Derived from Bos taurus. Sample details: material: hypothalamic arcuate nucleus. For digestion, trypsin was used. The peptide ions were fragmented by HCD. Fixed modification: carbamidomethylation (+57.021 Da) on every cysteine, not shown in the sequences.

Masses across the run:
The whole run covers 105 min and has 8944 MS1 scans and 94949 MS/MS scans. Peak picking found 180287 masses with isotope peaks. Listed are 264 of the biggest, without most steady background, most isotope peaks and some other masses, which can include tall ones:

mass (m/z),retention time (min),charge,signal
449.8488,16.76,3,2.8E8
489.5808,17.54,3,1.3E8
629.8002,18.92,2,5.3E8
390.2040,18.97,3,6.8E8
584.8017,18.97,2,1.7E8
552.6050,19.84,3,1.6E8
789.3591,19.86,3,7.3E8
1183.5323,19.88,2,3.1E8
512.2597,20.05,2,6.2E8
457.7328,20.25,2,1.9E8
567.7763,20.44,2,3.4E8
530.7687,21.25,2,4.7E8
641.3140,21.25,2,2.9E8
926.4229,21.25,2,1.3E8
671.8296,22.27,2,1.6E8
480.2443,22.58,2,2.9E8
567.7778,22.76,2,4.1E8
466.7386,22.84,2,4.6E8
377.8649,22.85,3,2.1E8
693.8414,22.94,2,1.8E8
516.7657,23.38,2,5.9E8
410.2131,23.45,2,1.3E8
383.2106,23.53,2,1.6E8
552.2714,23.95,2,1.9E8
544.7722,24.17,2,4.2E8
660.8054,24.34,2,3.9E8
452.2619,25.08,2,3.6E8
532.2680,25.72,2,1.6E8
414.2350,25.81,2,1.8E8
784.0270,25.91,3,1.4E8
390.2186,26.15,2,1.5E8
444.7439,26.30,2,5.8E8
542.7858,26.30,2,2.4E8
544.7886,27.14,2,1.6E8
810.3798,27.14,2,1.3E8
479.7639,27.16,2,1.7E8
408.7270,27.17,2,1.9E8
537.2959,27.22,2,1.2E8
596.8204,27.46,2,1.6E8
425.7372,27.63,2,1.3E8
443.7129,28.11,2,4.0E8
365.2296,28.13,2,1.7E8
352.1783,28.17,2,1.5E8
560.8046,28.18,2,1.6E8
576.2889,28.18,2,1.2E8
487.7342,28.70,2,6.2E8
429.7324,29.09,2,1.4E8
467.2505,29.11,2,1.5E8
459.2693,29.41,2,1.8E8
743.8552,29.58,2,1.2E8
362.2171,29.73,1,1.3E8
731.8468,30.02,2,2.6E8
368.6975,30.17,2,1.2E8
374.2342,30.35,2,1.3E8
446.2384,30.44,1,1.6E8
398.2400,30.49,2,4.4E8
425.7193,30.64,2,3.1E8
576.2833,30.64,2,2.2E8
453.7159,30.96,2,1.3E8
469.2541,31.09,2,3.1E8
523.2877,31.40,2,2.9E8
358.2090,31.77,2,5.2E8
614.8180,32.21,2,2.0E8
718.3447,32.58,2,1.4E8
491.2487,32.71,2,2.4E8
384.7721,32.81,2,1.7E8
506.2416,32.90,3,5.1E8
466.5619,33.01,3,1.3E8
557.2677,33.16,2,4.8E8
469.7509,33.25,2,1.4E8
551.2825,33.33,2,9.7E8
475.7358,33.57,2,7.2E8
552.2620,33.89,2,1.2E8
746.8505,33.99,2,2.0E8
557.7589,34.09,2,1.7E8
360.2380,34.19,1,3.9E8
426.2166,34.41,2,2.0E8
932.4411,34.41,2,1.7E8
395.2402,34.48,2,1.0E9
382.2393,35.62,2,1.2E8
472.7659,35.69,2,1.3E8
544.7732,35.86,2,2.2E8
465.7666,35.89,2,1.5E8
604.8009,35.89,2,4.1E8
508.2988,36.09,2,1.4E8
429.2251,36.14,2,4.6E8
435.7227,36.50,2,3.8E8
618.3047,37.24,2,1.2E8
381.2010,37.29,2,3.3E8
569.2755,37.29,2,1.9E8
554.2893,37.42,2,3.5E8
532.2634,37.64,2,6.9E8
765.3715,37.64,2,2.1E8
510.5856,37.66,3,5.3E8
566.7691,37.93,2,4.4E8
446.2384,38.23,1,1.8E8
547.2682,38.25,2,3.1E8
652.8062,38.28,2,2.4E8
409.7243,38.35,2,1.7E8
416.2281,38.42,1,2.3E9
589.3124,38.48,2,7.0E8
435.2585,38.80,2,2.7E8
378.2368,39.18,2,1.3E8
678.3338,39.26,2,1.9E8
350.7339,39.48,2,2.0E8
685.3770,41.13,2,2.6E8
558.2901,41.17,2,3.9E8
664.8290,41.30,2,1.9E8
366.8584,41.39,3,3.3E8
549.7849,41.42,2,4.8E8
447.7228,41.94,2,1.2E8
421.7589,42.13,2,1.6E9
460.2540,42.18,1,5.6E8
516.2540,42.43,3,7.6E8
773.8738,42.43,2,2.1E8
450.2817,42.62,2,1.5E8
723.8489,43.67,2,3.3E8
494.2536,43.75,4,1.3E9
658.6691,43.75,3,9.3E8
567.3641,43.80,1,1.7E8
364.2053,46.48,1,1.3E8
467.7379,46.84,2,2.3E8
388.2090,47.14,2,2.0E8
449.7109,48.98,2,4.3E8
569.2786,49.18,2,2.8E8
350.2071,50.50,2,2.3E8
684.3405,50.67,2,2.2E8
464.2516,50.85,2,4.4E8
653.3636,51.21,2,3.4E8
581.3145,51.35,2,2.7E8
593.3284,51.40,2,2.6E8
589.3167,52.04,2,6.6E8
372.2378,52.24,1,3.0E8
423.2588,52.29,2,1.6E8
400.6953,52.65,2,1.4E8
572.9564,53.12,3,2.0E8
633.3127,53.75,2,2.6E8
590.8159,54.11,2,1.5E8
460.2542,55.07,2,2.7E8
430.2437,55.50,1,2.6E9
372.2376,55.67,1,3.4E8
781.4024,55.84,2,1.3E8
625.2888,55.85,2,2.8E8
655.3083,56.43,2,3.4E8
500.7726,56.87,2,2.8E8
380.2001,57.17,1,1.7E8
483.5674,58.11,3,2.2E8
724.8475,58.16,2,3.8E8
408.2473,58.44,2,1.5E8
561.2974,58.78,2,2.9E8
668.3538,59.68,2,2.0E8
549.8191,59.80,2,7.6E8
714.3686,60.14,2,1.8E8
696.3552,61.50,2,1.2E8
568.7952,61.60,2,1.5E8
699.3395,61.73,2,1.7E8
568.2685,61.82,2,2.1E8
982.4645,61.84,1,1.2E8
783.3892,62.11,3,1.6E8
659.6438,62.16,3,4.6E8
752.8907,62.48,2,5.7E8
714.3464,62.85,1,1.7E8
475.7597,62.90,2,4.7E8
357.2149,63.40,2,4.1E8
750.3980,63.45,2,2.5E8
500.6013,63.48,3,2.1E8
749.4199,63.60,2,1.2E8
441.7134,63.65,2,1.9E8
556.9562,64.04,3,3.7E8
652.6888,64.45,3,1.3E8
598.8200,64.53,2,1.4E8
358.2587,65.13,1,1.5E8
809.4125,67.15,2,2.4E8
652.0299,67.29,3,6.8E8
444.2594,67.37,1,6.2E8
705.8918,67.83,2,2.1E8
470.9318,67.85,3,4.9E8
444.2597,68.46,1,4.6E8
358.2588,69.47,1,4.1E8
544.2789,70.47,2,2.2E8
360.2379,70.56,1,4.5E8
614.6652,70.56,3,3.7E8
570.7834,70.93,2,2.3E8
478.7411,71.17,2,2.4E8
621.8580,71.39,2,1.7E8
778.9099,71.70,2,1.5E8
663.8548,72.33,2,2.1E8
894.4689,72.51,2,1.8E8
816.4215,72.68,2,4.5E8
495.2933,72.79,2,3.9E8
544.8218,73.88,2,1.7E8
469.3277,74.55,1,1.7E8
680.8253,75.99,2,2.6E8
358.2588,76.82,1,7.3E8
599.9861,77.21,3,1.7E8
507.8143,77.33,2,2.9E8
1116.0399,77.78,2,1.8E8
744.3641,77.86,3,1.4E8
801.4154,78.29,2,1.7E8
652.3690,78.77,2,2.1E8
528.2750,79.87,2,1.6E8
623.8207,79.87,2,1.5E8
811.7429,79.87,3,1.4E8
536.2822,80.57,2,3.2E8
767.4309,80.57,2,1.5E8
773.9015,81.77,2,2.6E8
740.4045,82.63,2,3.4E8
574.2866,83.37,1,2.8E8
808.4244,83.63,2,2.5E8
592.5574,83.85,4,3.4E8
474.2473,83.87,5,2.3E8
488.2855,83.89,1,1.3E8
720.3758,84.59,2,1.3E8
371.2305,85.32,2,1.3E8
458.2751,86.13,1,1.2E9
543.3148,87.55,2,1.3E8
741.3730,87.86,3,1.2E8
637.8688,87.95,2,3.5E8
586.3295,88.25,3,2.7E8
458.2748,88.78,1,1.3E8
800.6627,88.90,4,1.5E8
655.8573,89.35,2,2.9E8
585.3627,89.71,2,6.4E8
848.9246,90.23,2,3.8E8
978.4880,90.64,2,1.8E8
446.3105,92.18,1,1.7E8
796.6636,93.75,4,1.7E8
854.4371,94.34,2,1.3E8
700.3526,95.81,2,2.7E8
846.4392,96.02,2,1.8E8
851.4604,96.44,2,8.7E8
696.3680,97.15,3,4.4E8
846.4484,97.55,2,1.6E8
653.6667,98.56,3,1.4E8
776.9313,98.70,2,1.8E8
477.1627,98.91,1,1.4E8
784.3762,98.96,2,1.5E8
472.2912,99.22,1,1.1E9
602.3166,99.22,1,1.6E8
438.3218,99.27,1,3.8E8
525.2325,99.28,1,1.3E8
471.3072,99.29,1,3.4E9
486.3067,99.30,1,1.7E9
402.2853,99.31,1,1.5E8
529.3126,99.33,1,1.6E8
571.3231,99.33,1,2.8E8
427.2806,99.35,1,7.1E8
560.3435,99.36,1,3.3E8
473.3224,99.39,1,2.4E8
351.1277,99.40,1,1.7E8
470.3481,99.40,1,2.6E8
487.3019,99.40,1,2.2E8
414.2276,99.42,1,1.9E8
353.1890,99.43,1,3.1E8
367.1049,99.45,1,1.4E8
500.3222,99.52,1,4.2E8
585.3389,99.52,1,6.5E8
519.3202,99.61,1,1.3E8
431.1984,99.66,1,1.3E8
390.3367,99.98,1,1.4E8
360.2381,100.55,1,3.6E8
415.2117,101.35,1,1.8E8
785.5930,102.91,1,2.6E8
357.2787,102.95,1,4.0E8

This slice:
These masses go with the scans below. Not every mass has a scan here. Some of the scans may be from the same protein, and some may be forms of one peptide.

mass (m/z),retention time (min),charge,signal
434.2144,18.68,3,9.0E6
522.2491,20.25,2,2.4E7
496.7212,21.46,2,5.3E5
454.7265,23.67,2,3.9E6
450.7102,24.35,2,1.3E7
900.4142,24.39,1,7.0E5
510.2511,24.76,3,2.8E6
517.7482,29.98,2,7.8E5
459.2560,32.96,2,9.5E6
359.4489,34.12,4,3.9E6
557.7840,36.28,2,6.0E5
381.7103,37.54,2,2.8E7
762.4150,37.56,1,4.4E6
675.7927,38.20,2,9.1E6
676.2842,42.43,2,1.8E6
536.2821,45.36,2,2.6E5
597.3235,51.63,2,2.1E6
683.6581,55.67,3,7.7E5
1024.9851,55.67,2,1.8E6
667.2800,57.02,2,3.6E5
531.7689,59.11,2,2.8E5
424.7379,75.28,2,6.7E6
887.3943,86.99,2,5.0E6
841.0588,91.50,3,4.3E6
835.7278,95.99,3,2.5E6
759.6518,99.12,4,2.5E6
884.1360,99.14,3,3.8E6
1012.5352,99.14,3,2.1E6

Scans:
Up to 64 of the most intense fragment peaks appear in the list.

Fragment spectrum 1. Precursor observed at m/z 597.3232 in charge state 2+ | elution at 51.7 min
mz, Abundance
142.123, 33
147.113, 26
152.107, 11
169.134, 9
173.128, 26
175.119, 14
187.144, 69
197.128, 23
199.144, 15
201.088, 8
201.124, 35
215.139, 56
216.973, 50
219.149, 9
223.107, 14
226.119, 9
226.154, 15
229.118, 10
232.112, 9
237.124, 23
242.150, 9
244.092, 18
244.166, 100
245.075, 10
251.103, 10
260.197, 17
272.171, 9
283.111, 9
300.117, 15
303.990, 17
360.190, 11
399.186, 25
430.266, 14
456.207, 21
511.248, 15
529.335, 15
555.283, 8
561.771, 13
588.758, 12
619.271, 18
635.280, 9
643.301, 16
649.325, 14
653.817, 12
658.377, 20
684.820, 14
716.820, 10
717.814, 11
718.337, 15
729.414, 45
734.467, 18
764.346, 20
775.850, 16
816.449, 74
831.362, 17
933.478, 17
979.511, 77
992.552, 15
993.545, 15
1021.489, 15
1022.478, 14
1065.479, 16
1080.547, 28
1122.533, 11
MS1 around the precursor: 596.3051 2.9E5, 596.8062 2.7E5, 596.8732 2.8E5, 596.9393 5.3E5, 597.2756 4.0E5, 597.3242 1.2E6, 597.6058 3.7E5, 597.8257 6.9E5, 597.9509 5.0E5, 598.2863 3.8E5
Match: LTYSAEVSVPK [confident]
Ion assignments:
147.113	y1
187.144	a2
197.128	b2-H2O
201.088	int AE
201.124	int EV-CO
215.139	b2
223.107	int YS-CO
226.154	y2-H2O
229.118	int EV
244.166	y2
251.103	int YS
360.190	b3-H2O
430.266	y4
529.335	y5
658.377	y6
729.414	y7
816.449	y8
979.511	y9
Probably mixed in: GADIM(+15.99)YTGTVDCWRK [z=3] - b3 244.092, y4 649.325, y5 764.346, y8 1021.489, y9 1122.533

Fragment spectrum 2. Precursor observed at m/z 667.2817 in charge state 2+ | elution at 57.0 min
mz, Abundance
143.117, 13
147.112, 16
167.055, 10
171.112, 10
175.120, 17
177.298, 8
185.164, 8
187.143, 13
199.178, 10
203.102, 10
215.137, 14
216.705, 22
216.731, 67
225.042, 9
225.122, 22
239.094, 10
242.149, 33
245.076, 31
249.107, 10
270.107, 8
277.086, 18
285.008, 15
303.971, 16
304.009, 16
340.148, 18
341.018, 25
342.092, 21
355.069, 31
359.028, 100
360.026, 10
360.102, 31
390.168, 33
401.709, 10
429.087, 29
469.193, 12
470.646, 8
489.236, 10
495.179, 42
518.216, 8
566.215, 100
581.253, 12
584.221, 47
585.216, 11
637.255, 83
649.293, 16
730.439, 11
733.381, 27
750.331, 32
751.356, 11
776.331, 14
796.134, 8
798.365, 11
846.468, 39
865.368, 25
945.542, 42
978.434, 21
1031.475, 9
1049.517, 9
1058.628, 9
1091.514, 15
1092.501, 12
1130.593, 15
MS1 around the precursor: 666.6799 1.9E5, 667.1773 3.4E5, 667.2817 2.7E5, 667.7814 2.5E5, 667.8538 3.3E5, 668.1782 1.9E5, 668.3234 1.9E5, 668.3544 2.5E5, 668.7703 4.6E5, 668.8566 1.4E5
Match: (-17.03)-QLDEDLAACCR [confident]
Ion assignments:
175.120	y1
225.122	b2
340.148	b3
342.092	int DED-H2O
360.102	int DED
469.193	b4
495.179	y3
566.215	y4
584.221	b5
637.255	y5
750.331	y6
865.368	y7

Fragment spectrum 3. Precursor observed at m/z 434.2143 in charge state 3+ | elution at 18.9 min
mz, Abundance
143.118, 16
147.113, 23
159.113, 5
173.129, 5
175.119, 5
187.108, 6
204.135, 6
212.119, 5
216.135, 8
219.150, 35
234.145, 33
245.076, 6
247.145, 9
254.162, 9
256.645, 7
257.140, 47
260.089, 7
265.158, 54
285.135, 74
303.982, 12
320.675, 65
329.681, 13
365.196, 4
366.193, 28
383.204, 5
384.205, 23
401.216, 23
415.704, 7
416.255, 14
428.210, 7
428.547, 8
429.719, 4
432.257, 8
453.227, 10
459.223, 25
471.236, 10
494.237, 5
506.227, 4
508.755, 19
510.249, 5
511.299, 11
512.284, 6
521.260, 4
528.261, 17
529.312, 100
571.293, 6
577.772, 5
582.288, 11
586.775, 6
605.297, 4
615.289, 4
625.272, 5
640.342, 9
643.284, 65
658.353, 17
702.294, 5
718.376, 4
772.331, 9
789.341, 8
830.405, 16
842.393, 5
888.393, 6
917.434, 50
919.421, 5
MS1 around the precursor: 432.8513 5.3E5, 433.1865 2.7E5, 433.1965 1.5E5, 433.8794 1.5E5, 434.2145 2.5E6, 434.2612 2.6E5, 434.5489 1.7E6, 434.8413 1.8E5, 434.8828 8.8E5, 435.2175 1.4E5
Match: HFVSGDEPREK [confident]
Ion assignments:
147.113	y1
159.113	int VS-CO
187.108	int VS
219.150	int FV-CO
245.076	int DE
247.145	int FV
254.162	int PR
256.645	y4-NH3++
257.140	a2
260.089	int SGD
265.158	y4++
285.135	b2
320.675	y5-H2O++
329.681	y5++
365.196	int EPR-H2O
366.193	b3-H2O
383.204	int EPR
384.205	b3
415.704	y7++
428.210	precursor-H2O+++
428.547	precursor-H2O+++ iso1
432.257	y3
453.227	b4-H2O
459.223	y8++
471.236	b4
508.755	y9++
510.249	b5-H2O
511.299	y4-H2O
512.284	y4-NH3
528.261	b5
529.312	y4
577.772	b10++
582.288	y10++
615.289	a6
625.272	b6-H2O
640.342	y5-H2O
643.284	b6
658.353	y5
772.331	b7
830.405	y7
917.434	y8

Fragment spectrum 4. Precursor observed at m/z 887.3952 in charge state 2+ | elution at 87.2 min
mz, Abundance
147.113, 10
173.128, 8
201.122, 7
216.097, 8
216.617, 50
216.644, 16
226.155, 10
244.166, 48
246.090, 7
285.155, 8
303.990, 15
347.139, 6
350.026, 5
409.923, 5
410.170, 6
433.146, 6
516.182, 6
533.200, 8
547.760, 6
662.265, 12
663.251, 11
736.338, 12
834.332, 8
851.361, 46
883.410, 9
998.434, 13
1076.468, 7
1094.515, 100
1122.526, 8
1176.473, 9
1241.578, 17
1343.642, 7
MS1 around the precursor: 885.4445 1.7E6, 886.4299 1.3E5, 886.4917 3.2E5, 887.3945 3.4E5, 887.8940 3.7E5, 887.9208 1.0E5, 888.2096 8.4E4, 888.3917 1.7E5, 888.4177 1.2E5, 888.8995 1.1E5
Match: ADMNTFPNFTFEDPK [fairly confident]
Ion assignments:
147.113	y1
216.097	int NT
226.155	y2-H2O
244.166	y2
246.090	int MN
347.139	int MNT
516.182	b5-NH3
533.200	b5
547.760	y9++
662.265	b6-H2O
663.251	b6-NH3
736.338	y6
883.410	y7
1094.515	y9
1241.578	y10

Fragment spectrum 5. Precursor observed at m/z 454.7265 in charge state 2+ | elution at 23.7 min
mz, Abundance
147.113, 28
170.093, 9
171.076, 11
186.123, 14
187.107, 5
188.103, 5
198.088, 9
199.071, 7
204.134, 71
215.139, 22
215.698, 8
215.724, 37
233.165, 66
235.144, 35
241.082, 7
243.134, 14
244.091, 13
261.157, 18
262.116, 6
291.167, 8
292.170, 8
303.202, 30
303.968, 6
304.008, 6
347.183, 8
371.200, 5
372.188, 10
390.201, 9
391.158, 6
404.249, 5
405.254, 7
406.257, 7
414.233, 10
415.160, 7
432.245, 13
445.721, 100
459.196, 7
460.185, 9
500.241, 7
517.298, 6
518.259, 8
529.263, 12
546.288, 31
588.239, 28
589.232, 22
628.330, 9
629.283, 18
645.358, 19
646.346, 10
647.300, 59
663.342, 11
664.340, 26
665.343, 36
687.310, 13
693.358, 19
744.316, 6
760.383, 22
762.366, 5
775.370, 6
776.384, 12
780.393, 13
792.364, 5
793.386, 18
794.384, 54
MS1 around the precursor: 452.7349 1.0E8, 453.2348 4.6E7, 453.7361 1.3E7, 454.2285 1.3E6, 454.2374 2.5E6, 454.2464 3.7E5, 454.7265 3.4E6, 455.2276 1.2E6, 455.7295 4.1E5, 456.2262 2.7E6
Match: QSFNEVGK [confident]
Ion assignments:
147.113	y1
186.123	y2-H2O
187.107	y2-NH3
188.103	a2
198.088	b2-H2O
199.071	b2-NH3
204.134	y2
244.091	int NE
262.116	int FN
303.202	y3
347.183	y6++
391.158	int FNE
414.233	y4-H2O
432.245	y4
445.721	precursor-H2O++
459.196	b4-H2O
460.185	b4-NH3
529.263	y5-NH3
546.288	y5
588.239	b5-H2O
687.310	b6-H2O
693.358	y6
780.393	y7

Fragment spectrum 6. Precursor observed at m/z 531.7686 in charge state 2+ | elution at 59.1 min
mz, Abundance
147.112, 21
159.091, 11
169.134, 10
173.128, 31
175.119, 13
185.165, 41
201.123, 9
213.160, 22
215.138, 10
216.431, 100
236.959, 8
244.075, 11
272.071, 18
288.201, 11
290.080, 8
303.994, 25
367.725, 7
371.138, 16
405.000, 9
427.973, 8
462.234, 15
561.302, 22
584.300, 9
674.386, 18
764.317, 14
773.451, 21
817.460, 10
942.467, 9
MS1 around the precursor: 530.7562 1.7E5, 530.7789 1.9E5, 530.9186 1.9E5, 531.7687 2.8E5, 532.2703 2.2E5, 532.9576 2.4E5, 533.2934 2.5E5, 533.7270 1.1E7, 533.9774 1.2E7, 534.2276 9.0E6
Match: ECVIVWEK [confident]
Ion assignments:
147.112	y1
159.091	imm. W
272.071	b2-H2O
290.080	b2
371.138	b3-H2O
462.234	y3
561.302	y4
674.386	y5
773.451	y6

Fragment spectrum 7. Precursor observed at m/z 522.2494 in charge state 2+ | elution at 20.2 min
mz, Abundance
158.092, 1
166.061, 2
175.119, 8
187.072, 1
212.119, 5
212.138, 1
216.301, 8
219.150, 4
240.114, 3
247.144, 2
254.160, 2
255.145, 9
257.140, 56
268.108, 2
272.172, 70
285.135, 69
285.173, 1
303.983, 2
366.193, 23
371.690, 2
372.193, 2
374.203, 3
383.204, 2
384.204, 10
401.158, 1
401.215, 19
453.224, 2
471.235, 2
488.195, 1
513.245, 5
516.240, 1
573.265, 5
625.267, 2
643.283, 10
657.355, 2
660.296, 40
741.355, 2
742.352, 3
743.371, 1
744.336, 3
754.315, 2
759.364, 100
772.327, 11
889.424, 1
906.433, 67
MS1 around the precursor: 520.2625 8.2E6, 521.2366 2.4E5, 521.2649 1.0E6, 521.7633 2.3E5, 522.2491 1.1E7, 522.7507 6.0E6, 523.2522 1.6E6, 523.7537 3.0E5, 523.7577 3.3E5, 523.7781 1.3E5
Relative to scan 3, the neutral mass is about 257.14 Da lighter. Recurring here: that scan's b2, b3, b4, b6 and b7. Moved by the same mass: that scan's y3 to 175.119 (y1 here), y4 to 272.172 (y2 here), y5 to 401.215 (y3 here), y7 to 573.265 (y5 here), y8 to 660.296 (y6 here).
Match: HFVSGDEPR [confident]
Ion assignments:
158.092	y1-NH3
175.119	y1
219.150	int FV-CO
247.144	int FV
254.160	y2-H2O
255.145	y2-NH3
257.140	a2
272.172	y2
285.135	b2
366.193	b3-H2O
383.204	y3-H2O
384.204	b3
401.215	y3
453.224	b4-H2O
471.235	b4
513.245	precursor-H2O++
516.240	y4
573.265	y5
625.267	b6-H2O
643.283	b6
660.296	y6
741.355	y7-H2O
744.336	a7
754.315	b7-H2O
759.364	y7
772.327	b7
906.433	y8

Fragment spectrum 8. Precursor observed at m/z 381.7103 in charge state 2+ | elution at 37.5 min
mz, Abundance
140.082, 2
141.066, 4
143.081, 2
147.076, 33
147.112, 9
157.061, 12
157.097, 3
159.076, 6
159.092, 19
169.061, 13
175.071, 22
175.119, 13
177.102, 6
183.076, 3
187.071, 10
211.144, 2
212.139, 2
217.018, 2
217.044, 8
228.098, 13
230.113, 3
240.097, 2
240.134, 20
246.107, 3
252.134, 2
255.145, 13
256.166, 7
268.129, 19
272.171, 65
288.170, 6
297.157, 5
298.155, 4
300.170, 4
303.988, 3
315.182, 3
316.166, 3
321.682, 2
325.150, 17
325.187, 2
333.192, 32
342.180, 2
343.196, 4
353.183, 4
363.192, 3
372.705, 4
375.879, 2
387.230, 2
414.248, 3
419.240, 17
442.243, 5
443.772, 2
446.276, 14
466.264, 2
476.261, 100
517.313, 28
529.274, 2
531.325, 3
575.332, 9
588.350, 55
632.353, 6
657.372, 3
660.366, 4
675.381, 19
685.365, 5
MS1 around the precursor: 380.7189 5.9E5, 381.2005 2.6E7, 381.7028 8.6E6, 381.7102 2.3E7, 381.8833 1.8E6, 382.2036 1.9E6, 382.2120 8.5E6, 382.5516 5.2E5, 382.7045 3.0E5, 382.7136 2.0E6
Match: SSAALWK [confident]
Ion assignments:
147.076	a2
147.112	y1
157.061	b2-H2O
159.092	imm. W
175.071	b2
228.098	b3-H2O
230.113	int SAA
246.107	b3
256.166	int AAL
315.182	y2-H2O
316.166	y2-NH3
333.192	y2
343.196	int SAAL
372.705	precursor-H2O++
442.243	int AALW
446.276	y3
517.313	y4
588.350	y5
657.372	y6-H2O
675.381	y6
Probably mixed in: EGVGFPR [z=2] - y1 175.119, b2 187.071, y2 272.171, y3 419.240, y4 476.261, y5 575.332, y6 632.353

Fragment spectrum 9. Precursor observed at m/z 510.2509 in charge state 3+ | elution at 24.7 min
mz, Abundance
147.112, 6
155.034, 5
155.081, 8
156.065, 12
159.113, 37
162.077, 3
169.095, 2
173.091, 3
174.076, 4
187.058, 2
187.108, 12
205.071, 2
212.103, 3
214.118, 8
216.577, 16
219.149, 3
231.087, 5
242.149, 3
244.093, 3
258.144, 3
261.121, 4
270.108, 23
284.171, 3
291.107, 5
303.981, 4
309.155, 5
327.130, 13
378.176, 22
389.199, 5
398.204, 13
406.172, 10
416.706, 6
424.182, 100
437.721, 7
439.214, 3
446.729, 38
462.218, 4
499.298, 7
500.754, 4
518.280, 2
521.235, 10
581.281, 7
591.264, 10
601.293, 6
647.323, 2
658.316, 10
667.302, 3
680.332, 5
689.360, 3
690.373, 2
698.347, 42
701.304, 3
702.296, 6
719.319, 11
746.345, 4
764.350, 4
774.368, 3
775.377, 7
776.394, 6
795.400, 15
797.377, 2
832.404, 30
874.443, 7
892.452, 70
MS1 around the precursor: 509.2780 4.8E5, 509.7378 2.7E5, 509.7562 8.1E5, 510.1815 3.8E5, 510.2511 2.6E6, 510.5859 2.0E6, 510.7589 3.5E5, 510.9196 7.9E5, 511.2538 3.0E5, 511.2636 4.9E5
Match: GGVPGPGDPPPSETHK [confident]
Ion assignments:
147.112	y1
212.103	int GPG
214.118	b3
270.108	int PGD
284.171	y2
309.155	int PGPG
327.130	int GPGD
389.199	y7-H2O++
398.204	y7++
424.182	int PGPGD
437.721	y8-H2O++
439.214	y13+++
446.729	y8++
521.235	int PGPGDP
581.281	y11++
601.293	y5
658.316	y13++
680.332	y6-H2O
698.347	y6
795.400	y7
874.443	y8-H2O
892.452	y8

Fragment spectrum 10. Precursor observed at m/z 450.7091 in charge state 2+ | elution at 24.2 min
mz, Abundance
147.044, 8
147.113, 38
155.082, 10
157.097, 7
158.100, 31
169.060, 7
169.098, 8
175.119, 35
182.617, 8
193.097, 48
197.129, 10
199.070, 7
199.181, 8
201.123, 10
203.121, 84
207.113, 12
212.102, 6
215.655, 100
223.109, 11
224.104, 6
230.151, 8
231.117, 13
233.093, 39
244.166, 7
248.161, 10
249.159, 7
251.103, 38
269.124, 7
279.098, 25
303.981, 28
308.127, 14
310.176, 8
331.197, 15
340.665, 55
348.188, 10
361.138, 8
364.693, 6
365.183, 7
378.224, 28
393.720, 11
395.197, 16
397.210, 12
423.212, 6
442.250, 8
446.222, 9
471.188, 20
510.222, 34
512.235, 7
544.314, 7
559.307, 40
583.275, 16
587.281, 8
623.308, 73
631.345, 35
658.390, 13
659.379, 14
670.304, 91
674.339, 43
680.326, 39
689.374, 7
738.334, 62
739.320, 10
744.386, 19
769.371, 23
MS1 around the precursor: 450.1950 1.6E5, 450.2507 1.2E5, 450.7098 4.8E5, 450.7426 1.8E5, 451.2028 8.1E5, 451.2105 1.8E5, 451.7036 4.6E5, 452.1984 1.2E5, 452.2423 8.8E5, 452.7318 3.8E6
Match: MVSADSYK [confident]
Ion assignments:
147.113	y1
203.121	a2
231.117	b2
310.176	y2
361.138	int SADS
397.210	y3
512.235	y4
583.275	y5
670.304	y6
769.371	y7
Probably mixed in: YDIDM(+15.99)TK [z=2] - y2 248.161, b2 279.098, y3 395.197, y4 510.222, y5 623.308, y6 738.334

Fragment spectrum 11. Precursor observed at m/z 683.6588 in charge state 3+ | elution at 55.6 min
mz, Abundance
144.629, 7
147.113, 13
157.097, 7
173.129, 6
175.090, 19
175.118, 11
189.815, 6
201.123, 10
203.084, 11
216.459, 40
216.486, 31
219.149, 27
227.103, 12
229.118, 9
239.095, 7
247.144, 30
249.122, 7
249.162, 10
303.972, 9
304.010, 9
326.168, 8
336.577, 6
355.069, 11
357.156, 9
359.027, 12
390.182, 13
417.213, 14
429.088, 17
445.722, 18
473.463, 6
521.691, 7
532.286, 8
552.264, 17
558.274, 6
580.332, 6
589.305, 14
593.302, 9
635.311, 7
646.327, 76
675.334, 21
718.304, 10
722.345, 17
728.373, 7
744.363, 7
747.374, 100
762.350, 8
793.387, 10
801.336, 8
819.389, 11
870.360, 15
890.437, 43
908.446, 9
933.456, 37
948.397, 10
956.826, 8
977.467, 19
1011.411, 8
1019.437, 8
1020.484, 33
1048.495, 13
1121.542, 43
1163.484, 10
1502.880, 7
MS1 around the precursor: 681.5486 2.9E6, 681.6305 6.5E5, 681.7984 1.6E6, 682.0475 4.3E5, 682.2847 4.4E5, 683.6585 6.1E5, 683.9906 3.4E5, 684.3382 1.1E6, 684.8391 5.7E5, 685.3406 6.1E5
Match: PEVVDTCSLASPASVCQTK [confident]
Ion assignments:
147.113	y1
227.103	b2
326.168	b3
445.722	y8++
635.311	y5
722.345	y6
793.387	y7
801.336	b7
870.360	b8-H2O
890.437	y8
977.467	y9
1048.495	y10
Probably mixed in: VFTSWTGGGAAASR [z=2] - y1 175.118, b2 247.144, y7 589.305, y8 646.327, y9 747.374, y11 1020.484

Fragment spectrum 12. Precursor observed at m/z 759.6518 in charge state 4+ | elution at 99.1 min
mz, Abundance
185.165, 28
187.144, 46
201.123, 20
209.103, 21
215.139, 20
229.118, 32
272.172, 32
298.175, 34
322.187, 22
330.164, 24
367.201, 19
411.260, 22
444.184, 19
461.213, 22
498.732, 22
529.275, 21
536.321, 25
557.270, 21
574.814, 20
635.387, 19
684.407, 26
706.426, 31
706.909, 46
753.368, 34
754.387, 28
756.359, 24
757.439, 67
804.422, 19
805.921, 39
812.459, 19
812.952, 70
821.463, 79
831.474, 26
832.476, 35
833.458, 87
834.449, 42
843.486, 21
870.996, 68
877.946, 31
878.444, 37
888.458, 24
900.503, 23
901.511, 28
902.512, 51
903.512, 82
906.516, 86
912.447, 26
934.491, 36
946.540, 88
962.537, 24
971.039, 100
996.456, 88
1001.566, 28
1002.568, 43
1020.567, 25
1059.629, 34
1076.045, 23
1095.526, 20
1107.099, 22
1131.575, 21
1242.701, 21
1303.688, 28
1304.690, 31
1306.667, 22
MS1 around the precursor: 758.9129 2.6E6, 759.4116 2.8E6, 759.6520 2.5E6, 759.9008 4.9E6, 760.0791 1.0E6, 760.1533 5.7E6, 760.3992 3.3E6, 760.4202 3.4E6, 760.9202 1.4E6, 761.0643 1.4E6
Match: AHITLGCAGDVEAVQTGIDLLEIVRQEK [fairly confident]
Ion assignments:
209.103	b2
322.187	b3
498.732	b10++
536.321	b5
706.909	y12++
753.368	b7
757.439	y13++
812.459	y14-H2O++
812.952	y14-NH3++
821.463	y14++
870.996	y15++
901.511	y7
906.516	y16++
971.039	y17++
996.456	b10
1020.567	y18++
1095.526	b11
1242.701	y10
Probably mixed in: TIDWVAFGEIIPR [z=2] - b2 215.139, y2 272.172, b3 330.164, y6 684.407, y7 831.474, y8 902.512

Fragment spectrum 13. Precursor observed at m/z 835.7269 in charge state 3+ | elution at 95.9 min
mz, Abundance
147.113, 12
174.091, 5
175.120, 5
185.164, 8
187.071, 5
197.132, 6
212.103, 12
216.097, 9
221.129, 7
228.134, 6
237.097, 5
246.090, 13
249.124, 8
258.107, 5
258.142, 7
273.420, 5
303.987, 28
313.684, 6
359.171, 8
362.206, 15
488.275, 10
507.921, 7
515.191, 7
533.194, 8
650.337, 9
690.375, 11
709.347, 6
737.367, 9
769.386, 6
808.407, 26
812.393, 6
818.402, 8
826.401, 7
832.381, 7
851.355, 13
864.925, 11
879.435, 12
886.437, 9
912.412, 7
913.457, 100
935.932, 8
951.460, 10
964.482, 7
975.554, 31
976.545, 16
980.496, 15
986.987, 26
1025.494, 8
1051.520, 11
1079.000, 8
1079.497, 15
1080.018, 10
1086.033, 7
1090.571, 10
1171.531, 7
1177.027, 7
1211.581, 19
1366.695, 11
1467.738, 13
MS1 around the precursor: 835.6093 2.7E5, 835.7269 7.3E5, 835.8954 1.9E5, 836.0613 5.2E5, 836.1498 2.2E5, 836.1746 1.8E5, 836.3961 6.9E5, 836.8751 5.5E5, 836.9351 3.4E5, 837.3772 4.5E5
Relative to scan 4, the neutral mass is about 731.38 Da heavier. Shared peaks include scan 4's b5 and y1. Moved by the same mass, divided by the ion's charge: that scan's y2 to 975.554 (y8 here), y6 to 1467.738 (y12 here), y9++ to 913.457 (y15++ here).
Match: ADMNTFPNFTFEDPKFEVVEK [fairly confident]
Ion assignments:
147.113	y1
187.071	b2
258.142	y2-H2O
359.171	int FPN
488.275	y8++
515.191	b5-H2O
533.194	b5
864.925	y14++
913.457	y15++
975.554	y8
986.987	y16++
1086.033	y18-NH3++
1090.571	y9
1171.531	b20-NH3++
1366.695	y11
1467.738	y12

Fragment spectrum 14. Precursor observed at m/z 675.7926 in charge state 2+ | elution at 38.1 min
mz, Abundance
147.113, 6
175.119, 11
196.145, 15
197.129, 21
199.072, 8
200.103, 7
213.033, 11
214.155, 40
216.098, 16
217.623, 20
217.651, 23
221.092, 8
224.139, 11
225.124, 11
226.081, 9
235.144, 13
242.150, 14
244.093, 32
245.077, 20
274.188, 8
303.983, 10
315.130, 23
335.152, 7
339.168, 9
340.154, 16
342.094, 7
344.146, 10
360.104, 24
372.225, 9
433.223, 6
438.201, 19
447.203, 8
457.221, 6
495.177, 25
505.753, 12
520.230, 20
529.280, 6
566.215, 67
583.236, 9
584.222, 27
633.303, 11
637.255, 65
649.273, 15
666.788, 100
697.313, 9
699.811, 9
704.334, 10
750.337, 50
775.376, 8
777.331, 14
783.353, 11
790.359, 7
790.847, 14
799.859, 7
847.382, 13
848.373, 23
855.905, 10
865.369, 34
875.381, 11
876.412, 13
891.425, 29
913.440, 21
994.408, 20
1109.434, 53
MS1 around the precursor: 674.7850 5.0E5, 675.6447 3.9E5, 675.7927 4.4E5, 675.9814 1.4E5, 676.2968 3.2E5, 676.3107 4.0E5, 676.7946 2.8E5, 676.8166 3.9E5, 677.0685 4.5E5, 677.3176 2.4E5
Against scan 2, the neutral mass is about 17.02 Da heavier. Recurring here: that scan's y1, y3, y4, y5, y6 and y7. Moved by the same mass: scan 2's b2 to 242.150.
Match: QLDEDLAACCR [confident]
Ion assignments:
175.119	y1
214.155	a2
224.139	b2-H2O
225.124	b2-NH3
242.150	b2
245.077	int DE
335.152	y2
339.168	b3-H2O
340.154	b3-NH3
342.094	int DED-H2O
360.104	int DED
495.177	y3
566.215	y4
583.236	b5-H2O
584.222	b5-NH3
637.255	y5
666.788	precursor-H2O++
750.337	y6
865.369	y7
994.408	y8
1109.434	y9

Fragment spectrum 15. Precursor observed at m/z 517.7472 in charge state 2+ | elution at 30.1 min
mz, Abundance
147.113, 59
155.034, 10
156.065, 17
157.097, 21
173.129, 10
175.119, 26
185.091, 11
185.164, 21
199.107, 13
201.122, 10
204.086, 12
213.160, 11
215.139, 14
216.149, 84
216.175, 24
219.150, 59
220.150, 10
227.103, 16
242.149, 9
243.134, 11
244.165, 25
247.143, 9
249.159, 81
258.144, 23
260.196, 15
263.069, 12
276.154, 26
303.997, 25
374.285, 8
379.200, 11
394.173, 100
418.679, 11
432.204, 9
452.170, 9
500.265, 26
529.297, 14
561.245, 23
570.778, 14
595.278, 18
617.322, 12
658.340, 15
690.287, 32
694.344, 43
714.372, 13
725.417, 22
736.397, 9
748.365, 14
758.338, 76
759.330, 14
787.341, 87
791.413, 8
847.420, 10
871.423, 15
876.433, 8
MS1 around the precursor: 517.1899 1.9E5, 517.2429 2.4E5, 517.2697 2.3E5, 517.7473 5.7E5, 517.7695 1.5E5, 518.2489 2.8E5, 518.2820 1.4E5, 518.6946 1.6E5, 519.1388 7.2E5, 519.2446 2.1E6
Match: YLYAM(+15.99)TEK [confident]
Ion assignments:
147.113	y1
249.159	a2
258.144	y2-H2O
276.154	y2
595.278	y5
694.344	y6-CH4SO
758.338	y6
759.330	b6
871.423	y7

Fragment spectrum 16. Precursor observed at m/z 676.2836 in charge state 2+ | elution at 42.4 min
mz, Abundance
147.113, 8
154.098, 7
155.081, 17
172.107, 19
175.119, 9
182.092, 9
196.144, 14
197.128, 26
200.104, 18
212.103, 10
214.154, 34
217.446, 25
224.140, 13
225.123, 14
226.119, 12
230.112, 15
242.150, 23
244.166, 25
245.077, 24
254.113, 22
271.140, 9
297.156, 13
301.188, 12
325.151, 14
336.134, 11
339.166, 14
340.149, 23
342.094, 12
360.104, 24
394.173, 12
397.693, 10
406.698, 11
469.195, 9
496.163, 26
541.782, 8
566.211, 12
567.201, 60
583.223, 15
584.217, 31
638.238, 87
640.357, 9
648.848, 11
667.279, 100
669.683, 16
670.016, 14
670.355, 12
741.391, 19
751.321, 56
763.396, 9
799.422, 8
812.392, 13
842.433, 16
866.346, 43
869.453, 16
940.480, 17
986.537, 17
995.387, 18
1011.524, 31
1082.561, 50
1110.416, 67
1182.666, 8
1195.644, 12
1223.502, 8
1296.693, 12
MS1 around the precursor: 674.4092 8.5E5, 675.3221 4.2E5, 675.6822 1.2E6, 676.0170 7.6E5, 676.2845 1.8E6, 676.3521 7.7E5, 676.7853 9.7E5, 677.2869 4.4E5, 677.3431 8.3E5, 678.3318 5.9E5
Match: not identified

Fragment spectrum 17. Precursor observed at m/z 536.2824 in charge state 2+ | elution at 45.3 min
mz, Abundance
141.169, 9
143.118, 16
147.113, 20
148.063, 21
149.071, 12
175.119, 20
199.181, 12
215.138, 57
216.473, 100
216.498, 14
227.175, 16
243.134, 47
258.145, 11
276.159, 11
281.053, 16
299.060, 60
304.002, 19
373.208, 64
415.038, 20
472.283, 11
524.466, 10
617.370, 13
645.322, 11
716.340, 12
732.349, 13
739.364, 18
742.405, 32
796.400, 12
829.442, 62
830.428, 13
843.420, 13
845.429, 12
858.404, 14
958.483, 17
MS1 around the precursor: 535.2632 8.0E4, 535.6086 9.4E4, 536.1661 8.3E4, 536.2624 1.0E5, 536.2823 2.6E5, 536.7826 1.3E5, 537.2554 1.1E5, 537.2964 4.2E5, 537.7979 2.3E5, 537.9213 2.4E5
Match: IELEDVPEK [confident]
Ion assignments:
147.113	y1
215.138	a2
243.134	b2
258.145	y2-H2O
276.159	y2
373.208	y3
472.283	y4
716.340	y6
796.400	b7
829.442	y7
958.483	y8

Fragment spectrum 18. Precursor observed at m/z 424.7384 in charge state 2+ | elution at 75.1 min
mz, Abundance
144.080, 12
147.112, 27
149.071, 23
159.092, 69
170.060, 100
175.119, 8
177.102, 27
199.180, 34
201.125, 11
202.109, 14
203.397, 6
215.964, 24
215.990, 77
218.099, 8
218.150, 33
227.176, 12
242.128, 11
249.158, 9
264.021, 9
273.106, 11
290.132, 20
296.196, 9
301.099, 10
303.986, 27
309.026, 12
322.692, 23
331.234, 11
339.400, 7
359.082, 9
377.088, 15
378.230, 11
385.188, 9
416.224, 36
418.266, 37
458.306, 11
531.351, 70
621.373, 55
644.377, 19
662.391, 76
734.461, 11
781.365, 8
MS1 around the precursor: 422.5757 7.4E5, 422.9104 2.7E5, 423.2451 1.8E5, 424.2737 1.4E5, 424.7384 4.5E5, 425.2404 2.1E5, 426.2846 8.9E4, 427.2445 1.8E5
Match: WMLSLAK [confident]
Ion assignments:
147.112	y1
159.092	imm. W
201.125	y2-NH3
218.150	y2
290.132	a2
322.692	y6-H2O++
331.234	y3
416.224	precursor-NH3++
418.266	y4
531.351	y5
644.377	y6-H2O
662.391	y6

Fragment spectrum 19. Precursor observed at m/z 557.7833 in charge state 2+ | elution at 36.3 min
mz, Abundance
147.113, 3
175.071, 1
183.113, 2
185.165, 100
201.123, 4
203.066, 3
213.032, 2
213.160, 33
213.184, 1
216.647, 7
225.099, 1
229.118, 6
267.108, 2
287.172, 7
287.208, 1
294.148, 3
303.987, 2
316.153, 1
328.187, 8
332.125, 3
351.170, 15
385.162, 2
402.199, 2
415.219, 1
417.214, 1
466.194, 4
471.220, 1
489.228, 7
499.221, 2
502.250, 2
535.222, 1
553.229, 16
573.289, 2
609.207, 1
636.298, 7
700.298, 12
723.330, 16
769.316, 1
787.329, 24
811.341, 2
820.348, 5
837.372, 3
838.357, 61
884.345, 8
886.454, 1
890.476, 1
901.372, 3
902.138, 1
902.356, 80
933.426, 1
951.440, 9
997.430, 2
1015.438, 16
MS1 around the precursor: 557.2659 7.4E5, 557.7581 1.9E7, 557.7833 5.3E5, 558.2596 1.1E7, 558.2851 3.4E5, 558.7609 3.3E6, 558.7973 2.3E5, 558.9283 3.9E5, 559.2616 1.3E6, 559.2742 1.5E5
Match: LDAEIAPEEK [fairly confident]
Ion assignments:
147.113	y1
201.123	a2
229.118	b2
502.250	y4
573.289	y5
886.454	y8

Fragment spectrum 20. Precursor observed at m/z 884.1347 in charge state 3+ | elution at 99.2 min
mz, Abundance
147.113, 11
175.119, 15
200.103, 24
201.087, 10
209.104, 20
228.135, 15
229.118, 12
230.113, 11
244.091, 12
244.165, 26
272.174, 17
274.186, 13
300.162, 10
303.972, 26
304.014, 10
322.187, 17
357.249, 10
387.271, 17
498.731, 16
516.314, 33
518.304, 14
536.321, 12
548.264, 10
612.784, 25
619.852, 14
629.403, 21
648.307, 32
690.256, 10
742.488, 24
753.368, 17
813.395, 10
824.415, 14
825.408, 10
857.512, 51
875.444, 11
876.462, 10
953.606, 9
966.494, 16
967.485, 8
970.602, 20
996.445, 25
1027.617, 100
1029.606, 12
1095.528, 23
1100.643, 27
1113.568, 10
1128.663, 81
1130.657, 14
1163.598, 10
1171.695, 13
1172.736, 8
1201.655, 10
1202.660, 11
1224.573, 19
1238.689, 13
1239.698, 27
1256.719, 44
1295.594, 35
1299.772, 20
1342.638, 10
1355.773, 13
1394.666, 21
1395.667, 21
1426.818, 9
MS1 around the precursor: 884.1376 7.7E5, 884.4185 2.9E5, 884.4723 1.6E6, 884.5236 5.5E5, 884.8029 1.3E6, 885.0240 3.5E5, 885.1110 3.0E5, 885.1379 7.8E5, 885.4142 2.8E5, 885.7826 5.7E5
Relative to scan 12, this peptide measures about 385.20 Da lighter. Recurring here: scan 12's b2, b3, b5, b7, b10, b10++ and b11. Shifted by that mass: that scan's y7 to 516.314 (y4 here), y10 to 857.512 (y7 here).
Match: AHITLGCAGDVEAVQTGIDLLEIVR [confident]
Ion assignments:
175.119	y1
201.087	int EA
209.104	b2
228.135	int VQ
229.118	int VE
230.113	int QT
244.091	int AGD
274.186	y2
322.187	b3
387.271	y3
498.731	b10++
516.314	y4
518.304	b5-H2O
536.321	b5
548.264	b11++
612.784	b12++
619.852	y11-H2O++
629.403	y5
648.307	b13++
742.488	y6
753.368	b7
824.415	b8
857.512	y7
970.602	y8
996.445	b10
1027.617	y9
1095.528	b11
1128.663	y10
1224.573	b12
1238.689	y11-H2O
1239.698	y11-NH3
1256.719	y11
1295.594	b13
1355.773	y12
1394.666	b14
1395.667	b14 iso1
1426.818	y13

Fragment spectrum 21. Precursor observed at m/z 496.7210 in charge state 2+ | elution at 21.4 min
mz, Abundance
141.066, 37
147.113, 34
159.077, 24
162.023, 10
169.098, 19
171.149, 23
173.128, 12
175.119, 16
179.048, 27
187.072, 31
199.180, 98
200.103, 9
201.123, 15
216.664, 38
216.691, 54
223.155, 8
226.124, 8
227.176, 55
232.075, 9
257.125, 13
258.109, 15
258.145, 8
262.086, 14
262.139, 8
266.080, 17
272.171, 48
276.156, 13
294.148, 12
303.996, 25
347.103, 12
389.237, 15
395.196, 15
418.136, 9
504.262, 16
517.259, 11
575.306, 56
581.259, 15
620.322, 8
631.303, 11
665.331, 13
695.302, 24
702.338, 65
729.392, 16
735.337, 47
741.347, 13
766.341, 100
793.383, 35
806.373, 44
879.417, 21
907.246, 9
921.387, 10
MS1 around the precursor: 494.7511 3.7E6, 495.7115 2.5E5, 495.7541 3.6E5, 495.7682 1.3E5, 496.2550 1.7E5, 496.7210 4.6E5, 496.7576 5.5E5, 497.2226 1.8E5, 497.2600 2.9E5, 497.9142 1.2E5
Match: ADACADLEK [confident]
Ion assignments:
147.113	y1
159.077	a2
187.072	b2
258.109	b3
258.145	y2-H2O
276.156	y2
347.103	int DAC
389.237	y3
418.136	b4
504.262	y4
575.306	y5
735.337	y6
806.373	y7
921.387	y8

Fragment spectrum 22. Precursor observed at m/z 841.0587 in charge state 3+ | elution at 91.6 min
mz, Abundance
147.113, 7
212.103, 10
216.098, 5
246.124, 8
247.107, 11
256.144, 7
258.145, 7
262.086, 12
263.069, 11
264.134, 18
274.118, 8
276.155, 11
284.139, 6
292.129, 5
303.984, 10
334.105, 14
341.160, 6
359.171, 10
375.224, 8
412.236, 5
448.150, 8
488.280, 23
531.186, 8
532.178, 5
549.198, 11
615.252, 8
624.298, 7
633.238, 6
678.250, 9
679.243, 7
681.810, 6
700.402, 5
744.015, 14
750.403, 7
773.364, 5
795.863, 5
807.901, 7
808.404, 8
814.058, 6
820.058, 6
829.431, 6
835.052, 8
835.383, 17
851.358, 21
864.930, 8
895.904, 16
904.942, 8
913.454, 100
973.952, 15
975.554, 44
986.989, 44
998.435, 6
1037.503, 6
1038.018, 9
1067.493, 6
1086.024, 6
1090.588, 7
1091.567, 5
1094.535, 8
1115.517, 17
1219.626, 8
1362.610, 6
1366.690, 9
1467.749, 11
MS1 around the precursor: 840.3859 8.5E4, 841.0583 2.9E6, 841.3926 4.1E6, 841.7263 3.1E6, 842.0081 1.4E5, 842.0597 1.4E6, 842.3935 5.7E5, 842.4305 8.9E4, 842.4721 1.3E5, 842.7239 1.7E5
Compared with scan 13, the neutral mass is about 16.00 Da heavier. Recurring here: that scan's y8, y8++, y9, y11, y12, y14++, y15++ and y16++. Shifted by that mass: that scan's b5 to 549.198.
Match: ADM(+15.99)NTFPNFTFEDPKFEVVEK [confident]
Ion assignments:
147.113	y1
212.103	int PN
216.098	int NT
258.145	y2-H2O
262.086	int M(+15.99)N
263.069	int DM(+15.99)
276.155	y2
334.105	b3
359.171	int FPN
375.224	y3
448.150	b4
488.280	y8++
531.186	b5-H2O
549.198	b5
678.250	b6-H2O
679.243	b6-NH3
700.402	int PKFEVV
750.403	y6
807.901	y13++
808.404	y13++ iso1
835.052	precursor-H2O+++
835.383	precursor-NH3+++
864.930	y14++
904.942	y15-NH3++
913.454	y15++
975.554	y8
986.989	y16++
1037.503	y17++
1086.024	y18-NH3++
1090.588	y9
1094.535	y18++
1219.626	y10
1366.690	y11
1467.749	y12

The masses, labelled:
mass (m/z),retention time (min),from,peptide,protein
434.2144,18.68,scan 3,HFVSGDEPREK,CNP
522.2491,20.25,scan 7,HFVSGDEPR,CNP
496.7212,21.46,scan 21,ADACADLEK,RANBP2
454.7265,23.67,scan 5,QSFNEVGK,RRAS
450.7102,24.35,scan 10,MVSADSYK,CNP
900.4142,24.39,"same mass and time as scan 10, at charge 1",MVSADSYK,CNP
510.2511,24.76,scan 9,GGVPGPGDPPPSETHK,RRAS
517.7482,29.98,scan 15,YLYAM(+15.99)TEK,PLXNA1
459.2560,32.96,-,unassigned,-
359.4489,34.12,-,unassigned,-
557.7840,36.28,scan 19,LDAEIAPEEK,RNMT
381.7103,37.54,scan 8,SSAALWK,CNP
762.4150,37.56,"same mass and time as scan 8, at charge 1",SSAALWK,CNP
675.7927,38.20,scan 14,QLDEDLAACCR,CNP
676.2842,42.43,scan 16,unassigned,-
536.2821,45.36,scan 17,IELEDVPEK,RNMT
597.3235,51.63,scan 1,LTYSAEVSVPK,LTA4H
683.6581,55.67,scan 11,PEVVDTCSLASPASVCQTK,LTA4H
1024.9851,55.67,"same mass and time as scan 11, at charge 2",PEVVDTCSLASPASVCQTK,LTA4H
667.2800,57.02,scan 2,(-17.03)-QLDEDLAACCR,CNP
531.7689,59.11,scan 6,ECVIVWEK,RANBP2
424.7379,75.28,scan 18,WMLSLAK,CNP
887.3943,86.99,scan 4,ADMNTFPNFTFEDPK,ATP5PF
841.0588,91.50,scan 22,ADM(+15.99)NTFPNFTFEDPKFEVVEK,ATP5PF
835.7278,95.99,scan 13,ADMNTFPNFTFEDPKFEVVEK,ATP5PF
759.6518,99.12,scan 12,AHITLGCAGDVEAVQTGIDLLEIVRQEK,CNP
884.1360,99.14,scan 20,AHITLGCAGDVEAVQTGIDLLEIVR,CNP
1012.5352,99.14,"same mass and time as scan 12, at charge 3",AHITLGCAGDVEAVQTGIDLLEIVRQEK,CNP

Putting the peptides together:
- Scans 1 and 11: 2 peptides of Leukotriene A-4 hydrolase (LTA4H, Q3SZH7). These scans cover residues 2-20 and 155-165 of its 611 residues.
- Scans 2, 3, 7, 8, 10, 12, 14, 18 and 20: 8 peptides of 2',3'-cyclic-nucleotide 3'-phosphodiesterase (CNP, P06623). These scans cover residues 60-67, 82-92, 177-183, 204-214, 308-335 and 359-365 of its 400 residues.
- Scans 4, 13 and 22: 2 peptides of ATP synthase peripheral stalk subunit F6, mitochondrial (ATP5PF, P02721). These scans cover residues 85-105 of its 108 residues.
- Scans 5 and 9: 2 peptides of RAS related (RRAS, Q2TBH2). These scans cover residues 16-31 and 114-121 of its 218 residues.
- Scans 6 and 21: 2 peptides of E3 SUMO-protein ligase RanBP2 (RANBP2, A0A3Q1LLS4). These scans cover residues 1887-1895 and 2607-2614 of its 3117 residues.
- Scans 17 and 19: 2 peptides of mRNA cap guanine-N(7) methyltransferase (RNMT, A6H761). These scans cover residues 85-94 and 129-137 of its 477 residues.